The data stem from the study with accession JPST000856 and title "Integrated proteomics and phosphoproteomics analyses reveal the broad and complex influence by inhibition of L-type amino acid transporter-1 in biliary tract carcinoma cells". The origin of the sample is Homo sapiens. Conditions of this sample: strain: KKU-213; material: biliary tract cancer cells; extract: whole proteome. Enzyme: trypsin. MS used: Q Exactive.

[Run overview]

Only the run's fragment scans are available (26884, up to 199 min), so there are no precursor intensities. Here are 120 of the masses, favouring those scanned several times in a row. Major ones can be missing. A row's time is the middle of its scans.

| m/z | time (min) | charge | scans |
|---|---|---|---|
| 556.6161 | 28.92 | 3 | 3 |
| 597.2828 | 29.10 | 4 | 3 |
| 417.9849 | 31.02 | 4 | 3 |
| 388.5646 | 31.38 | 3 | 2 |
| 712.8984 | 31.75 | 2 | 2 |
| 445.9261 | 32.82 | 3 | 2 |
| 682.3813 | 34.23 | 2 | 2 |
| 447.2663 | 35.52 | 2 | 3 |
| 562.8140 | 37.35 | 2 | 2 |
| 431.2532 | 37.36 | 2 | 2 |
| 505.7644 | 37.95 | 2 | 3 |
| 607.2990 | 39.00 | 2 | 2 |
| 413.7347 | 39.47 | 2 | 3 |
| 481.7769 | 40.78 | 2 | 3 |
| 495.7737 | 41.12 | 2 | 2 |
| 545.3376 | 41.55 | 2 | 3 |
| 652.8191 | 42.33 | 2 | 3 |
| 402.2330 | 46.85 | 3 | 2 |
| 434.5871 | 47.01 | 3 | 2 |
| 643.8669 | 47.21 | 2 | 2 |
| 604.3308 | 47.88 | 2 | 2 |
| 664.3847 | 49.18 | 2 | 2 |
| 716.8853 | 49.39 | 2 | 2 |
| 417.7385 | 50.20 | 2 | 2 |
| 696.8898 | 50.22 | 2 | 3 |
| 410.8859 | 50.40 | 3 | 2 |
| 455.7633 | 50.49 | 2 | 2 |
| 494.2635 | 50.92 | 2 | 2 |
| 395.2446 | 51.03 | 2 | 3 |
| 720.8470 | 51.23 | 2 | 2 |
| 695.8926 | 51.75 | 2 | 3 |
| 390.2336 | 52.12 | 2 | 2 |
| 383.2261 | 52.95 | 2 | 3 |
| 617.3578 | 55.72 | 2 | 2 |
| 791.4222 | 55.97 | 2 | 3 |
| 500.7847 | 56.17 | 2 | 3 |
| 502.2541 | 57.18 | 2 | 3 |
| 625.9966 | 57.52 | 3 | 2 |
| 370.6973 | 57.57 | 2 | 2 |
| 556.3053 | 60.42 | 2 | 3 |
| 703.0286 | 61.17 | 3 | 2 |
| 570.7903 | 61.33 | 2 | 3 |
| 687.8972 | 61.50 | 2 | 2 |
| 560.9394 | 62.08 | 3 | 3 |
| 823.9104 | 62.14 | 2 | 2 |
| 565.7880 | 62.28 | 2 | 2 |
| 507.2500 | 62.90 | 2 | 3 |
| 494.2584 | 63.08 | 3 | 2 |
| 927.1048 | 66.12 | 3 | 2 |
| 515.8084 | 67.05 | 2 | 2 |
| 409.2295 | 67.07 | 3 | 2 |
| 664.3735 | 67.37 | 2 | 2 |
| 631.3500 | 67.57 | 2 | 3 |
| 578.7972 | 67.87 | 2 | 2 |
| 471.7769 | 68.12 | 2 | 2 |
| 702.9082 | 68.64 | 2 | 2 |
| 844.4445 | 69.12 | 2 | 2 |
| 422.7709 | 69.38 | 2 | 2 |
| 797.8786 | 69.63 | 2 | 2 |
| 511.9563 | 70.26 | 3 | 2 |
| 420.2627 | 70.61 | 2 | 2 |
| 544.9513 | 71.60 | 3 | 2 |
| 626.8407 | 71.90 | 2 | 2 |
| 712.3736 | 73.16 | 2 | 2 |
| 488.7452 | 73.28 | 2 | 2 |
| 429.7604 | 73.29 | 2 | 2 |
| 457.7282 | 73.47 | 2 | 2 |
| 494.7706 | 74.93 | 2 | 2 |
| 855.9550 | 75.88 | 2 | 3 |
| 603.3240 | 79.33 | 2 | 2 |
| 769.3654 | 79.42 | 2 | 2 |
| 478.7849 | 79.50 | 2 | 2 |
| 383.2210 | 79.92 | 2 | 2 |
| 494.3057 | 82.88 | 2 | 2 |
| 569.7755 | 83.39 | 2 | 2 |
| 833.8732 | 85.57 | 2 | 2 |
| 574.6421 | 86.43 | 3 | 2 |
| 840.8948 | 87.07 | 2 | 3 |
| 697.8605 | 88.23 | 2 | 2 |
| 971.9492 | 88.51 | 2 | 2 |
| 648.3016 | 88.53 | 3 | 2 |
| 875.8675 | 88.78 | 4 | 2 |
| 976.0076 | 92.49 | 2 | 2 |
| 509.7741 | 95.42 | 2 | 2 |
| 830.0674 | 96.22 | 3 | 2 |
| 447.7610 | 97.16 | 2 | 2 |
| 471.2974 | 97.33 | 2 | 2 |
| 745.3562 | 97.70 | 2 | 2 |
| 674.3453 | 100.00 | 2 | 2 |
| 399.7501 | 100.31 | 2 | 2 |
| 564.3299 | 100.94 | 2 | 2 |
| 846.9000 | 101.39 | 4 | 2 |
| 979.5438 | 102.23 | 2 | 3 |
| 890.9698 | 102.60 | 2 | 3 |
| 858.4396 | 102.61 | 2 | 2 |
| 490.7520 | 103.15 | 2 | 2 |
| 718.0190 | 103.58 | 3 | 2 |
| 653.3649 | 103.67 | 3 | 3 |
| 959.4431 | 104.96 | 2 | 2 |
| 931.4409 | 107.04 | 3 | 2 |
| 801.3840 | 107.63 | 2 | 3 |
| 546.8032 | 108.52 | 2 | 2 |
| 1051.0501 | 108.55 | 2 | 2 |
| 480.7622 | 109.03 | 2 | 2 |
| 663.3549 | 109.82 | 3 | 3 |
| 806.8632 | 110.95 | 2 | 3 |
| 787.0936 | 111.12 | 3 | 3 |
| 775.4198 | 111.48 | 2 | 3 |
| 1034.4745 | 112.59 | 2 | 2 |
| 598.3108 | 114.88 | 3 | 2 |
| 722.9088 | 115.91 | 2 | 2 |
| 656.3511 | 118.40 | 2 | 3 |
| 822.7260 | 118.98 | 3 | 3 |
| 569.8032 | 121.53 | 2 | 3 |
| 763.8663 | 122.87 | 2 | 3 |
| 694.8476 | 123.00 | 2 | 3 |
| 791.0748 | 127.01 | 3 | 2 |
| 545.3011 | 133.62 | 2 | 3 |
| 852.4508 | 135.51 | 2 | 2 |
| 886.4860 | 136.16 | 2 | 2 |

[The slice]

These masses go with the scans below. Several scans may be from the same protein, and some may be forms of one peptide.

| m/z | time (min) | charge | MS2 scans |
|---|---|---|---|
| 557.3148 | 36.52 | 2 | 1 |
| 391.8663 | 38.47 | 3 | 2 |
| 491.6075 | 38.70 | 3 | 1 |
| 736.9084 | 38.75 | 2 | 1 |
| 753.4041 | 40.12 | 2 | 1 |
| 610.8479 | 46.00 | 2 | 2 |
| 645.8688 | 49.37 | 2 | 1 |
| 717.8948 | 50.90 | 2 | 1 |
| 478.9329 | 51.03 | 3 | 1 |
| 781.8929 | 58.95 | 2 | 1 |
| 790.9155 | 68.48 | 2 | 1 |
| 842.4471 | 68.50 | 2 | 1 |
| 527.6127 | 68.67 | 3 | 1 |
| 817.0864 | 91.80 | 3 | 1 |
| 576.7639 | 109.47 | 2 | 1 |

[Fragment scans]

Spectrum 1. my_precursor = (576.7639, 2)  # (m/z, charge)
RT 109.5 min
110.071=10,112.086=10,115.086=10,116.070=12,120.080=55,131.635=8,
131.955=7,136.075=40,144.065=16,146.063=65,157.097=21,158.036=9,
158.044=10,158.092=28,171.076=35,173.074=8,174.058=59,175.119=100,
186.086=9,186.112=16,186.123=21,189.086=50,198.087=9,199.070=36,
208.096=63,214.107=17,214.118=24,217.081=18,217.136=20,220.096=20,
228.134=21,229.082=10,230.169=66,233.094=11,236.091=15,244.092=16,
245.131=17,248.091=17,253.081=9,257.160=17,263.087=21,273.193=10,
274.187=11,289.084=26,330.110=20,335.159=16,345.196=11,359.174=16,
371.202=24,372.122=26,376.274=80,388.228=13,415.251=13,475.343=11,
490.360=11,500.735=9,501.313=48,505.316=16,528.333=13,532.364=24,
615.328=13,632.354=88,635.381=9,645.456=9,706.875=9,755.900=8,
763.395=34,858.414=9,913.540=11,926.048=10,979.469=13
Ranked matches:
1) (ac)-MDTMMLNVR, probability 99%
Labelled peaks: 112.09: imm R-NH3, 146.06: a1, 158.09: y1-NH3, 174.06: b1, 175.12: y1, 257.16: y2-NH3, 274.19: y2, 289.08: b2, 359.17: int MLN, 371.20: y3-NH3, 372.12: b3-H2O, 388.23: y3, 501.31: y4, 615.33: y5-NH3, 632.35: y5, 763.40: y6, 979.47: y8

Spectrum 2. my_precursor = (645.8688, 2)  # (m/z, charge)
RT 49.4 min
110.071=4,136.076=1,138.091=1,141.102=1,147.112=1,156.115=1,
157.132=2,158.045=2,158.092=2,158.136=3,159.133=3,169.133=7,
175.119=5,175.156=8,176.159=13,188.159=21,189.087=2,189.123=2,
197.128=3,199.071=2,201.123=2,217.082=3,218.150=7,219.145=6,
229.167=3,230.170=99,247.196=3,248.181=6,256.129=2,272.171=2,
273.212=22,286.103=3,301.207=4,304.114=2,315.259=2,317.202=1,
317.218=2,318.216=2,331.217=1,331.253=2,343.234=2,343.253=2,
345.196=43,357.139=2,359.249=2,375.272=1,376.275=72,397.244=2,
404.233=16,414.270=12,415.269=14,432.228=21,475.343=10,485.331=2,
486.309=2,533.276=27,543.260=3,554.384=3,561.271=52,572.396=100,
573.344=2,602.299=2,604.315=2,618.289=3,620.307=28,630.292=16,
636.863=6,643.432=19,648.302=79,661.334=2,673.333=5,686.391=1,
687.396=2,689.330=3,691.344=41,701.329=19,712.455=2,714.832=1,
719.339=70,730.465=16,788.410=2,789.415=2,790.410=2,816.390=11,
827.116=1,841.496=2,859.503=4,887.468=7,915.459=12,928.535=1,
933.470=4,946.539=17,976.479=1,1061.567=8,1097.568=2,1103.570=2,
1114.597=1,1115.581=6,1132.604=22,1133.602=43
Ranked matches:
1) (tmt)-DSESAPVK(tmt), probability 99%
Labelled peaks: 169.13: int PV-CO, 189.09: int SE-CO, 197.13: int PV, 199.07: int SE-H2O, 217.08: int SE, 230.17: whole tag, 256.13: int SAP, 286.10: int SES-H2O, 304.11: int SES, 317.20: a1, 345.20: b1, 359.25: y1-NH3, 376.28: y1, 404.23: a2, 432.23: b2, 475.34: y2, 533.28: a3, 543.26: b3-H2O, 554.38: y3-H2O, 561.27: b3, 572.40: y3, 620.31: a4, 630.29: b4-H2O, 636.86: prec-H2O++, 643.43: y4, 648.30: b4, 691.34: a5, 701.33: b5-H2O, 712.46: y5-H2O, 719.34: b5, 730.47: y5, 816.39: b6, 841.50: y6-H2O, 859.50: y6, 887.47: a7, 915.46: b7, 928.54: y7-H2O, 946.54: y7

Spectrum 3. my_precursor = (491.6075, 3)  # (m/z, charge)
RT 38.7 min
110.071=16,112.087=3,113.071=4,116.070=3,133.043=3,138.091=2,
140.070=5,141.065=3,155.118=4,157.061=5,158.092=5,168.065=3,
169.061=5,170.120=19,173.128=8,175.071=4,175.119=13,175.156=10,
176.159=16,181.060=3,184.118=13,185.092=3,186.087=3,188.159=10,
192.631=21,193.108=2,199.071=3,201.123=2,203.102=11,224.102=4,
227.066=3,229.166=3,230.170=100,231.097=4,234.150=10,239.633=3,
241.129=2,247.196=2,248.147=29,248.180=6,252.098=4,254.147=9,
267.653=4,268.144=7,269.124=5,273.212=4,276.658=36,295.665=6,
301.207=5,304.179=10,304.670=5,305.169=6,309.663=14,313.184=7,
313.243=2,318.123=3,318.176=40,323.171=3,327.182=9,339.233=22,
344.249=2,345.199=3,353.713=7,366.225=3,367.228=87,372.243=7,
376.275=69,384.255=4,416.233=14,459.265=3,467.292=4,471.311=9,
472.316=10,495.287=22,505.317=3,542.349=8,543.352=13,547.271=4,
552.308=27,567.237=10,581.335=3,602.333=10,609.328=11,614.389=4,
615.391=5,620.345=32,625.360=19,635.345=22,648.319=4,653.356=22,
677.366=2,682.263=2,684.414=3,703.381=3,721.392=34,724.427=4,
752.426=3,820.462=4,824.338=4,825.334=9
Ranked matches:
1) (tmt)-HQGTVTEDK(tmt), probability 99%
Labelled peaks: 110.07: imm H, 158.09: int QG-CO, 173.13: int TV-CO, 184.12: b1++, 186.09: int QG, 201.12: int TV, 203.10: int TE-CO, 230.17: whole tag, 231.10: int TE, 239.63: b2-NH3++, 248.15: b2++, 267.65: b3-H2O++, 268.14: b3-NH3++, 276.66: b3++, 318.18: b4-H2O++, 327.18: b4++, 339.23: a1, 367.23: b1, 376.28: y1, 467.29: a2, 495.29: b2, 552.31: b3, 602.33: y3-H2O, 620.35: y3, 625.36: a4, 635.35: b4-H2O, 653.36: b4, 703.38: y4-H2O, 721.39: y4, 724.43: a5, 752.43: b5, 820.46: y5

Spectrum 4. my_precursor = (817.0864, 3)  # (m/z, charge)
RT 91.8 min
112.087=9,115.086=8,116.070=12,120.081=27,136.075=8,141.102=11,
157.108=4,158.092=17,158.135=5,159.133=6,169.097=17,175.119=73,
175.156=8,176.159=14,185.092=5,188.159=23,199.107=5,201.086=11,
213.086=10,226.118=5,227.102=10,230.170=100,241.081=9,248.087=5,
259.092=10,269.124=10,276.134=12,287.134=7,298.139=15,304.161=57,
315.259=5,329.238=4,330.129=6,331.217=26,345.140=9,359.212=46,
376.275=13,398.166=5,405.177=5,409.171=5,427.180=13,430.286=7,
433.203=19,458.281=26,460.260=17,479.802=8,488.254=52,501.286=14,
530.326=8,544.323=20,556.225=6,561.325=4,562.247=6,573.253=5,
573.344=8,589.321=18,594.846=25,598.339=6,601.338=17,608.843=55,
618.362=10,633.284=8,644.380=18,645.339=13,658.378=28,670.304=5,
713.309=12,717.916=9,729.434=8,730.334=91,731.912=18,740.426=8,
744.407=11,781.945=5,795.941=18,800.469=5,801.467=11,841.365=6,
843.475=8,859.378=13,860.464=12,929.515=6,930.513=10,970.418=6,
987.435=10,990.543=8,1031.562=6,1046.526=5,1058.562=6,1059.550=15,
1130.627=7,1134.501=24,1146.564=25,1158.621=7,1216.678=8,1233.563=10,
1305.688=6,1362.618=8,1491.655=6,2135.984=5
Ranked matches:
1) (tmt)-EEIK(tmt)EEVFQEPAEEER, probability 99%
Labelled peaks: 112.09: imm R-NH3, 120.08: imm F, 141.10: int PA-CO, 157.11: y1-H2O, 158.09: y1-NH3, 169.10: int PA, 175.12: y1, 199.11: int EP-CO, 201.09: int AE, 227.10: int EP, 230.17: whole tag, 241.08: int EE-H2O, 259.09: int EE, 276.13: int FQ, 287.13: y2-NH3, 298.14: int EPA, 304.16: y2, 330.13: int AEE, 331.22: a1, 359.21: b1, 405.18: int FQE, 427.18: int EPAE, 433.20: y3, 460.26: a2, 479.80: b4++, 488.25: b2, 544.32: b5++, 556.23: int PAEEE, 562.25: y4, 573.34: a3, 601.34: b3, 608.84: b6++, 633.28: y5, 658.38: b7++, 713.31: y6-NH3, 729.43: int EIK(tmt)E, 730.33: y6, 731.91: b8++, 795.94: b9++, 841.37: y7-H2O, 859.38: y7, 860.46: b10++, 970.42: y8-NH3, 987.44: y8, 1134.50: y9, 1216.68: b6, 1233.56: y10, 1362.62: y11, 1491.66: y12

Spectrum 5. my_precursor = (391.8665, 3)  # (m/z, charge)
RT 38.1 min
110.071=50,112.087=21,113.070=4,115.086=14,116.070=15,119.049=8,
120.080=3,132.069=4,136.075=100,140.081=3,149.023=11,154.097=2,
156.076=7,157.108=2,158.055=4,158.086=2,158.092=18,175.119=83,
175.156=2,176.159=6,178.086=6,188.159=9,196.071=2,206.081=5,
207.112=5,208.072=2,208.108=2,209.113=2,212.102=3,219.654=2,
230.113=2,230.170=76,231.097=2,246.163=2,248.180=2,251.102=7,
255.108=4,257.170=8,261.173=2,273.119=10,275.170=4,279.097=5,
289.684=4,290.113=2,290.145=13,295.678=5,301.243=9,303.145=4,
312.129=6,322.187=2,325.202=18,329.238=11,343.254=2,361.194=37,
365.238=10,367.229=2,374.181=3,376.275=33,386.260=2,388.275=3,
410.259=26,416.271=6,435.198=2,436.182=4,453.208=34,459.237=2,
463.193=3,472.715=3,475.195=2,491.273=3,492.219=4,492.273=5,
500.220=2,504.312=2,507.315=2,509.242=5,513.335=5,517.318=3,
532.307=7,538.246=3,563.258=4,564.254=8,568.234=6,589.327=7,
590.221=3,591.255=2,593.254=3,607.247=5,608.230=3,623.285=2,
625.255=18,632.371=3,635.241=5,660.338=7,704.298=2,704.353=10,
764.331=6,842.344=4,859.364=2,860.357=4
Ranked matches:
1) (tmt)-YRGDYDR, probability 99%
Labelled peaks: 112.09: imm R-NH3, 136.08: imm Y, 157.11: y1-H2O, 158.09: y1-NH3, 175.12: y1, 230.17: whole tag, 251.10: int DY-CO, 273.12: y2-NH3, 275.17: b2++, 279.10: int DY, 290.15: y2, 361.19: b4++, 365.24: a1, 435.20: y3-H2O, 436.18: y3-NH3, 453.21: y3, 492.22: int RGDY, 532.31: b2-NH3, 568.23: y4, 589.33: b3-NH3, 607.25: y5-H2O, 608.23: y5-NH3, 625.26: y5, 704.35: b4-NH3, 764.33: y6-NH3

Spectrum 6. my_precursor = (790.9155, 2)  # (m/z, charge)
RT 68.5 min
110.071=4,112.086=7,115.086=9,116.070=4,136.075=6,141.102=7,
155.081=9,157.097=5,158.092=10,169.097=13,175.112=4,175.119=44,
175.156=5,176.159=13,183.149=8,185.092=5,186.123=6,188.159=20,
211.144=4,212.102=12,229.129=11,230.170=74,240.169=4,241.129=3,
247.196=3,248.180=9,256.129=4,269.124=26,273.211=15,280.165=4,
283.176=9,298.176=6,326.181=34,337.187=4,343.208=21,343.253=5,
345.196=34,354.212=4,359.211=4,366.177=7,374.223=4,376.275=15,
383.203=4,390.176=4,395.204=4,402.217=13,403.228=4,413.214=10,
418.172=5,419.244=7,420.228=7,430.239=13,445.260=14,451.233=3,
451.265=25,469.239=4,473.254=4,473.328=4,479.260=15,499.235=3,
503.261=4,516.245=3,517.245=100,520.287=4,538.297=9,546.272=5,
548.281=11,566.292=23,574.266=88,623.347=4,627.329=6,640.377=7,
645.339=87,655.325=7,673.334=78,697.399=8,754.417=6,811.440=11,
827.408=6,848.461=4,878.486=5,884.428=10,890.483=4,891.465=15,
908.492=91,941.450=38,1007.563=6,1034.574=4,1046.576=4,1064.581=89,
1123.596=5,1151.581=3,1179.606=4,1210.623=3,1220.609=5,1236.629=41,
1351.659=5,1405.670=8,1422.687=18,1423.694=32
Ranked matches:
1) (tmt)-DGDGVPGGGPLSPAR, probability 99%
Labelled peaks: 112.09: imm R-NH3, 141.10: int PA-CO, 155.08: int PG, 157.10: int GV, 158.09: y1-NH3, 169.10: int PA, 175.12: y1, 183.15: int PL-CO, 185.09: int SP, 211.14: int PL, 212.10: int PGG, 229.13: y2-NH3, 230.17: whole tag, 256.13: int SPA, 269.12: int PGGG, 280.17: int PLS-H2O, 298.18: int PLS, 326.18: y3-NH3, 343.21: y3, 345.20: b1, 366.18: int PGGGP, 374.22: a2, 402.22: b2, 413.21: y4-NH3, 430.24: y4, 479.26: int PGGGPL, 499.24: b3-H2O, 517.25: b3, 546.27: a4, 574.27: b4, 623.35: y6-NH3, 640.38: y6, 645.34: a5, 655.33: b5-H2O, 673.33: b5, 697.40: y7, 754.42: y8, 811.44: y9, 827.41: b7, 884.43: b8, 890.48: y10-H2O, 891.47: y10-NH3, 908.49: y10, 941.45: b9, 1007.56: y11, 1046.58: y12-H2O, 1064.58: y12, 1123.60: a11, 1151.58: b11, 1179.61: y13, 1220.61: b12-H2O, 1236.63: y14

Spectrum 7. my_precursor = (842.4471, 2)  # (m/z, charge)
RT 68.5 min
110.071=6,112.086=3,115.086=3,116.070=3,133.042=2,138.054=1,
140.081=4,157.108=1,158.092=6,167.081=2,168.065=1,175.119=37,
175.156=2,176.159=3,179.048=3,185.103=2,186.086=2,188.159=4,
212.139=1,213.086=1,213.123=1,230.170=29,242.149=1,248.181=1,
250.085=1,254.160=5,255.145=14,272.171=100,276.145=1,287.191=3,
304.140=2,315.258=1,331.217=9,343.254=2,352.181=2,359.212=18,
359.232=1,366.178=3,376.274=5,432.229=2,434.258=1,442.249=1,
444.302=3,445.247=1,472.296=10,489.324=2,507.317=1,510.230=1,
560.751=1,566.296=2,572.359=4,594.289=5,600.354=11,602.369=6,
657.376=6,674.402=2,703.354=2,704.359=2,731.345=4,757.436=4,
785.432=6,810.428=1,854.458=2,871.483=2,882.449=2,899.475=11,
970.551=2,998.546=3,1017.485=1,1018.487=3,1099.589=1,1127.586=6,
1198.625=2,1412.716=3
Ranked matches:
1) (tmt)-ELQGQNVEAVDPR, probability 99%
Labelled peaks: 112.09: imm R-NH3, 157.11: y1-H2O, 158.09: y1-NH3, 175.12: y1, 186.09: int QG, 213.09: int DP, 230.17: whole tag, 242.15: int LQ, 254.16: y2-H2O, 255.15: y2-NH3, 272.17: y2, 331.22: a1, 359.21: b1, 444.30: a2, 472.30: b2, 572.36: a3, 600.35: b3, 657.38: b4, 757.44: a5, 785.43: b5, 871.48: a6, 882.45: b6-NH3, 899.48: b6, 970.55: a7, 998.55: b7, 1099.59: a8, 1127.59: b8, 1198.63: b9, 1412.72: b11

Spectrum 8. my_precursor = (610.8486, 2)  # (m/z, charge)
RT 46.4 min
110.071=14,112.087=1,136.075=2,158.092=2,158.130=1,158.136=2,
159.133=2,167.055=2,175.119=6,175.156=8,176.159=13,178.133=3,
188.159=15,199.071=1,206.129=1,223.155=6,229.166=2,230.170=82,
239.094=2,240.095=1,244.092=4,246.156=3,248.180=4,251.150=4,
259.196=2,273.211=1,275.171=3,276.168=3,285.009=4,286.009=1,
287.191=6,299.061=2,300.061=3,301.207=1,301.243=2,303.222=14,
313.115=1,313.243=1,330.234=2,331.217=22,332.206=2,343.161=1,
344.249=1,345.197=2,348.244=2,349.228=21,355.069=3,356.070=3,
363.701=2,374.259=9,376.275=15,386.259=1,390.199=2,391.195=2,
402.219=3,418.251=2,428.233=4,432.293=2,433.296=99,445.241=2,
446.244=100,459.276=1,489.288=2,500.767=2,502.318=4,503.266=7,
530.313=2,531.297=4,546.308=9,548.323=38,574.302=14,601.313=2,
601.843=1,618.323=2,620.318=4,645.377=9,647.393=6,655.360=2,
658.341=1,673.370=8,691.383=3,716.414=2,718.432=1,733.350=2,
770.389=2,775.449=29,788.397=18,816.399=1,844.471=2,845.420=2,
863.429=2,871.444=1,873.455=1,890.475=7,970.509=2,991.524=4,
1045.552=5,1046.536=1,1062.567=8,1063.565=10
Ranked matches:
1) (tmt)-TN(deam)GAVN(deam)GK(tmt), probability 99%
Labelled peaks: 230.17: whole tag, 244.09: int N(deam)GA, 303.22: a1, 331.22: b1, 343.16: int N(deam)GAV, 376.28: y1, 418.25: a2, 428.23: b2-H2O, 433.30: y2, 446.24: b2, 503.27: b3, 530.31: y3-H2O, 531.30: y3-NH3, 546.31: a4, 548.32: y3, 574.30: b4, 601.84: prec-H2O++, 645.38: a5, 647.39: y4, 655.36: b5-H2O, 673.37: b5, 718.43: y5, 770.39: b6-H2O, 775.45: y6, 788.40: b6, 845.42: b7, 873.46: y7-NH3, 890.48: y7

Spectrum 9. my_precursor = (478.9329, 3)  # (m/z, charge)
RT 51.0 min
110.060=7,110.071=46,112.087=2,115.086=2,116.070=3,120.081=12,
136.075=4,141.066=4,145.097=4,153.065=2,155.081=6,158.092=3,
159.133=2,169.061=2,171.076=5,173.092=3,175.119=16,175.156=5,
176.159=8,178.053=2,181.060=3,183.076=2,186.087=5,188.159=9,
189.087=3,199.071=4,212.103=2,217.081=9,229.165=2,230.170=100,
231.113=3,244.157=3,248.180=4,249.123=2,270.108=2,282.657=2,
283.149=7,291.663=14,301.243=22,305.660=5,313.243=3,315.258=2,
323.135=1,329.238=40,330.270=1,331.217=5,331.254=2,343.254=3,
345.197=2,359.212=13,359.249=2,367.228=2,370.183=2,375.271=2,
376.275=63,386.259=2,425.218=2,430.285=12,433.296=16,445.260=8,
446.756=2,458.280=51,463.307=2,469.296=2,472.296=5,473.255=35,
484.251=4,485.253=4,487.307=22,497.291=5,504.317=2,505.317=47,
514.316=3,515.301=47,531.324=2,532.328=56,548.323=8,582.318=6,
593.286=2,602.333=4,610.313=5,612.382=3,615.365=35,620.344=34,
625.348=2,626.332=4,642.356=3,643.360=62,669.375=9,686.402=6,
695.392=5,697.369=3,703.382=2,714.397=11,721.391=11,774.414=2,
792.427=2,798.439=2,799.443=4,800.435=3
Ranked matches:
1) (tmt)-VEGQATDEK(tmt), probability 99%
Labelled peaks: 145.10: int AT-CO, 155.08: int AT-H2O, 158.09: int GQ-CO, 173.09: int AT, 186.09: int GQ, 189.09: int TD-CO, 199.07: int TD-H2O, 217.08: int TD, 230.17: whole tag, 244.16: y2-H2O++, 301.24: a1, 329.24: b1, 359.25: y1-NH3, 376.28: y1, 430.29: a2, 458.28: b2, 473.26: prec-NH3+++, 487.31: a3, 497.29: b3-H2O, 505.32: y2, 515.30: b3, 602.33: y3-H2O, 615.37: a4, 620.34: y3, 625.35: b4-H2O, 626.33: b4-NH3, 643.36: b4, 686.40: a5, 697.37: b5-NH3, 703.38: y4-H2O, 714.40: b5, 721.39: y4, 774.41: y5-H2O, 792.43: y5

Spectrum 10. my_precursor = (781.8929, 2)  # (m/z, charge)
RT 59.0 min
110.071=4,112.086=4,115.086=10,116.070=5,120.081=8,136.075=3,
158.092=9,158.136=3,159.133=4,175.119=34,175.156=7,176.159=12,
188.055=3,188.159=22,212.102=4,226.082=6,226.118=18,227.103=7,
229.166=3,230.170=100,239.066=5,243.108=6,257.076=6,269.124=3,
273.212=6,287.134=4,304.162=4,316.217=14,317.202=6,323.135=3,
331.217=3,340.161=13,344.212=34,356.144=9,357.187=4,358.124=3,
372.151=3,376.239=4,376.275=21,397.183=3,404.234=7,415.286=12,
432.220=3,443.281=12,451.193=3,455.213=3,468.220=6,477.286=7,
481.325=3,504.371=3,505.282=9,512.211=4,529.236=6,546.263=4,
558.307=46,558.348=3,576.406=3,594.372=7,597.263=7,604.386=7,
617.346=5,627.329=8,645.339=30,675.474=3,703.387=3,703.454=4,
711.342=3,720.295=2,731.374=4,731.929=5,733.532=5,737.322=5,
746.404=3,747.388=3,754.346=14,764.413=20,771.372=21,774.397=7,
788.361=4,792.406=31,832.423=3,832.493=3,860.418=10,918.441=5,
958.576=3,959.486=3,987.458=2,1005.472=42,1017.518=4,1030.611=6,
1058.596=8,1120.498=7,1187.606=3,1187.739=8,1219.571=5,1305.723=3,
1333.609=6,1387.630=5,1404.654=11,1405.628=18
Ranked matches:
1) (tmt)-NVDSFPQNQER, probability 99%
Labelled peaks: 112.09: imm R-NH3, 120.08: imm F, 158.09: y1-NH3, 175.12: y1, 226.12: int PQ, 230.17: whole tag, 243.11: int QN, 287.13: y2-NH3, 304.16: y2, 316.22: a1, 340.16: int PQN, 344.21: b1, 372.15: int NQE, 415.29: a2, 432.22: y3, 443.28: b2, 468.22: int PQNQ, 529.24: y4-NH3, 546.26: y4, 558.31: b3, 597.26: int PQNQE, 617.35: a4, 627.33: b4-H2O, 645.34: b4, 754.35: y6-NH3, 764.41: a5, 771.37: y6, 774.40: b5-H2O, 792.41: b5, 918.44: y7, 987.46: y8-H2O, 1005.47: y8, 1017.52: b7, 1120.50: y9, 1219.57: y10

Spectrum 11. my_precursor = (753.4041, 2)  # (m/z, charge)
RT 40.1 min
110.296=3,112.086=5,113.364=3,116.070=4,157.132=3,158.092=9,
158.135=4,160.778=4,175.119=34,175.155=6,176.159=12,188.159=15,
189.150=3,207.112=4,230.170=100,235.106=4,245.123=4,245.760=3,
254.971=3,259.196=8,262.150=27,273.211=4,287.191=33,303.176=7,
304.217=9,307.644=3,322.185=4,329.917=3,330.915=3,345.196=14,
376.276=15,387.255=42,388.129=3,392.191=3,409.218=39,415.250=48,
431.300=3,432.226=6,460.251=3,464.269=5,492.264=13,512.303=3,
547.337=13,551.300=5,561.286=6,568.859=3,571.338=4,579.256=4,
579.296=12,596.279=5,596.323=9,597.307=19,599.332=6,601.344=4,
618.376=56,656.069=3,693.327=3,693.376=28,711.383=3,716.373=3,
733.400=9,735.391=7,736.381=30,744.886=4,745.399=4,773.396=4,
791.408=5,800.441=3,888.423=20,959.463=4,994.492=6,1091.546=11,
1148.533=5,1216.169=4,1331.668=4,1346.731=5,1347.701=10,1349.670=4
Ranked matches:
1) (tmt)-GQPSSSN(deam)AGNK(tmt), probability 99%
Labelled peaks: 230.17: whole tag, 259.20: a1, 287.19: b1, 376.28: y1, 387.26: a2, 415.25: b2, 512.30: b3, 547.34: y3, 571.34: a4, 599.33: b4, 601.34: y4-NH3, 618.38: y4, 716.37: y5-NH3, 733.40: y5, 744.89: prec-NH3++, 745.40: a6, 773.40: b6, 888.42: b7, 959.46: b8, 994.49: y8, 1091.55: y9

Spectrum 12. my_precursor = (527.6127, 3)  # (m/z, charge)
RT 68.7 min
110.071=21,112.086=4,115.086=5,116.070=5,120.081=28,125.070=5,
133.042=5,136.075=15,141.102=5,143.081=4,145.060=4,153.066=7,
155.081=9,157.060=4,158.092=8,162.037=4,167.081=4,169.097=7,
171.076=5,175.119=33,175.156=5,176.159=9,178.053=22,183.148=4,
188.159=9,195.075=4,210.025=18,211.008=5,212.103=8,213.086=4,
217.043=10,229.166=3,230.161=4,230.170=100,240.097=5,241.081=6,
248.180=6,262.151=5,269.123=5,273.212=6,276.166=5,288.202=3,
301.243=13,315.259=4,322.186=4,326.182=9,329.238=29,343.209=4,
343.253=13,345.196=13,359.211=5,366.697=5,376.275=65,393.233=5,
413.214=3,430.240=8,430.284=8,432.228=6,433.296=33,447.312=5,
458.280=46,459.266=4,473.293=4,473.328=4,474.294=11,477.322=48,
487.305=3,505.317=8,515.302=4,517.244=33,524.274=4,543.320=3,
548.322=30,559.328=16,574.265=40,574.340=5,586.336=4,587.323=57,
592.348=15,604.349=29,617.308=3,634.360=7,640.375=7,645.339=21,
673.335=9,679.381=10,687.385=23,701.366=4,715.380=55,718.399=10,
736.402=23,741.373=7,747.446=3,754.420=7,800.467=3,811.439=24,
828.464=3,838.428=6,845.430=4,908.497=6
The same neutral mass as scan 6, at another charge and at about the same time. Recurring here: scan 6's b5, y1, y3, y4, y6, y8, y9 and y10.
Ranked matches:
1) (tmt)-DGDGVPGGGPLSPAR, probability 99%
Labelled peaks: 112.09: imm R-NH3, 158.09: y1-NH3, 175.12: y1, 230.17: whole tag, 326.18: y3-NH3, 343.21: y3, 345.20: b1, 413.21: y4-NH3, 430.24: y4, 517.24: b3, 543.32: y5, 574.27: b4, 640.38: y6, 645.34: a5, 673.34: b5, 679.38: y7-H2O, 736.40: y8-H2O, 754.42: y8, 811.44: y9, 908.50: y10

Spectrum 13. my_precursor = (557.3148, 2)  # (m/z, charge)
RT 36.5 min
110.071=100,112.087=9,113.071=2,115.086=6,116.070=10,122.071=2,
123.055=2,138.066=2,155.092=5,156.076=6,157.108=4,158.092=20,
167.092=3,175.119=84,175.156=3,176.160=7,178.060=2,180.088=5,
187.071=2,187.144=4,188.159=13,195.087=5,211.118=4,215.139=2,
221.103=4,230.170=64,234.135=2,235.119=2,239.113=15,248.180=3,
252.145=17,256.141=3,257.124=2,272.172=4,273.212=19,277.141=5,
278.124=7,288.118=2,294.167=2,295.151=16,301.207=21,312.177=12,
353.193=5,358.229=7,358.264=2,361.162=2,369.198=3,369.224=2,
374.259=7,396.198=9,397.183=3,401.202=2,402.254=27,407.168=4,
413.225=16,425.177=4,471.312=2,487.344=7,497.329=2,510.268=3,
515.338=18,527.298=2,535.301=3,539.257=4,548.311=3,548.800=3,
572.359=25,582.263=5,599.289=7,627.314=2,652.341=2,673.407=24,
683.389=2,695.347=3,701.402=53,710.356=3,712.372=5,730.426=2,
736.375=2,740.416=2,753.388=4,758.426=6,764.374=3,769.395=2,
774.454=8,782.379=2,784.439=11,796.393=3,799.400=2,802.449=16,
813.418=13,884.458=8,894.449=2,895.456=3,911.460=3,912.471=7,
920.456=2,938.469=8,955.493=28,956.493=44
Ranked matches:
1) (tmt)-ATLGETHR, probability 99%
Labelled peaks: 110.07: imm H, 112.09: imm R-NH3, 157.11: y1-H2O, 158.09: y1-NH3, 175.12: y1, 187.07: int GE, 187.14: int TL-CO, 211.12: int TH-CO, 215.14: int TL, 221.10: int TH-H2O, 230.17: whole tag, 239.11: int TH, 273.21: a1, 288.12: int GET, 294.17: y2-H2O, 295.15: y2-NH3, 301.21: b1, 312.18: y2, 374.26: a2, 396.20: y3-NH3, 401.20: int TLGE, 402.25: b2, 413.23: y3, 425.18: int GETH, 487.34: a3, 497.33: b3-H2O, 515.34: b3, 548.31: prec-H2O++, 548.80: prec-NH3++, 572.36: b4, 582.26: y5-NH3, 599.29: y5, 673.41: a5, 683.39: b5-H2O, 695.35: y6-NH3, 701.40: b5, 712.37: y6, 774.45: a6, 784.44: b6-H2O, 796.39: y7-NH3, 802.45: b6, 813.42: y7

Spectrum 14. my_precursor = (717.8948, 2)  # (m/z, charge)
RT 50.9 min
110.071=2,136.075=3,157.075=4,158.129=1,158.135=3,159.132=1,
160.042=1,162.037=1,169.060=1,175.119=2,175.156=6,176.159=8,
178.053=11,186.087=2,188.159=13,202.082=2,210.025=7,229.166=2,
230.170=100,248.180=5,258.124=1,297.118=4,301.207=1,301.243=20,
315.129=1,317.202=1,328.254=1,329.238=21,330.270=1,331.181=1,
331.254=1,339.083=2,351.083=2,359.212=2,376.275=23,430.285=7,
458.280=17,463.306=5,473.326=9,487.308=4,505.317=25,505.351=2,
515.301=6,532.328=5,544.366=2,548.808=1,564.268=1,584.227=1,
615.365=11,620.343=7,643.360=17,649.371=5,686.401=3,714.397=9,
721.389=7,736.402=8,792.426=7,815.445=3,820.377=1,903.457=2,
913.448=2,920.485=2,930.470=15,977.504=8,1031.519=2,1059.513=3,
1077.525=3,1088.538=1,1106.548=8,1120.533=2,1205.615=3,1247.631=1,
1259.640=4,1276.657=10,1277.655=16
Same neutral mass as scan 9, at another charge and at about the same time. The peaks in common include that scan's b3, b4, b5, y1, y2, y3, y4 and y5.
Ranked matches:
1) (tmt)-VEGQATDEK(tmt), probability 99%
Labelled peaks: 186.09: int GQ, 230.17: whole tag, 297.12: int EGQ-H2O, 301.24: a1, 315.13: int EGQ, 329.24: b1, 376.28: y1, 430.29: a2, 458.28: b2, 487.31: a3, 505.32: y2, 515.30: b3, 615.37: a4, 620.34: y3, 643.36: b4, 686.40: a5, 714.40: b5, 721.39: y4, 792.43: y5, 815.45: b6, 903.46: y6-NH3, 913.45: b7-NH3, 920.49: y6, 930.47: b7, 977.50: y7, 1031.52: a8, 1059.51: b8, 1088.54: y8-H2O, 1106.55: y8

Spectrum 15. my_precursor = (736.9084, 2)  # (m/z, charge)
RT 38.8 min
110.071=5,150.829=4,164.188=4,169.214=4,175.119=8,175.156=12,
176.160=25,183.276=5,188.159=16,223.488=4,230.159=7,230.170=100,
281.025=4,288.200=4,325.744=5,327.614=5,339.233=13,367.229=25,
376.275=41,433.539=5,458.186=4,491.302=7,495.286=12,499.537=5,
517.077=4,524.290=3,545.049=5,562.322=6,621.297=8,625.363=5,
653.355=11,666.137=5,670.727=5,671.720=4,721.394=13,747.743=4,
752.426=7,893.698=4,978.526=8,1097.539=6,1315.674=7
The same neutral mass as scan 3, in a different charge state and at about the same time. Shared peaks include scan 3's b1, b2, b4, b5, y1 and y4.
Ranked matches:
1) (tmt)-HQGTVTEDK(tmt), probability 99%
Labelled peaks: 110.07: imm H, 230.17: whole tag, 339.23: a1, 367.23: b1, 376.28: y1, 491.30: y2, 495.29: b2, 625.36: a4, 653.36: b4, 721.39: y4, 752.43: b5, 978.53: y7, 1097.54: b8

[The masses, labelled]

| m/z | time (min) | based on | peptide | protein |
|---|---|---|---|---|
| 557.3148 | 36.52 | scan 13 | (tmt)-ATLGETHR | GBA1 |
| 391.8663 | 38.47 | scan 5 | (tmt)-YRGDYDR | HNRNPUL2 |
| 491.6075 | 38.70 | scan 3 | (tmt)-HQGTVTEDK(tmt) | SMARCC2 |
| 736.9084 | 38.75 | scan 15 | (tmt)-HQGTVTEDK(tmt) | SMARCC2 |
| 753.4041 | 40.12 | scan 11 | (tmt)-GQPSSSN(deam)AGNK(tmt) | RACGAP1 |
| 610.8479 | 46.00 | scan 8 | (tmt)-TN(deam)GAVN(deam)GK(tmt) | GBA1 |
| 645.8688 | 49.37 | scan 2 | (tmt)-DSESAPVK(tmt) | SMARCC2 |
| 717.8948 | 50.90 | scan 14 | (tmt)-VEGQATDEK(tmt) | SMARCC2 |
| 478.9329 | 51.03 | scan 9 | (tmt)-VEGQATDEK(tmt) | SMARCC2 |
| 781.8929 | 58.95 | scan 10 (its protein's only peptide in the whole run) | (tmt)-NVDSFPQNQER | SLC12A7 (rests on one peptide) |
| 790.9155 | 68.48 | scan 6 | (tmt)-DGDGVPGGGPLSPAR | ARHGEF1 |
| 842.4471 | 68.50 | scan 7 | (tmt)-ELQGQNVEAVDPR | ANKRD13A |
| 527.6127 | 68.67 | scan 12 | (tmt)-DGDGVPGGGPLSPAR | ARHGEF1 |
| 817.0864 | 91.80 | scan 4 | (tmt)-EEIK(tmt)EEVFQEPAEEER | RBM27 |
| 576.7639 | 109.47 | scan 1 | (ac)-MDTMMLNVR | RACGAP1 |

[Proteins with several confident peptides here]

- Scans 1 and 11: 2 peptides of Rac GTPase-activating protein 1 (RACGAP1, Q9H0H5). These scans cover residues 1-9 and 131-141 of its 632 residues.
- Scans 2, 3, 9, 14 and 15: 3 peptides of SWI/SNF complex subunit SMARCC2 (SMARCC2, Q8TAQ2). These scans cover residues 163-171, 366-373 and 761-769 of its 1214 residues.
- Scans 8 and 13: 2 peptides of Lysosomal acid glucosylceramidase (GBA1, P04062). These scans cover residues 226-233 and 361-368 of its 536 residues.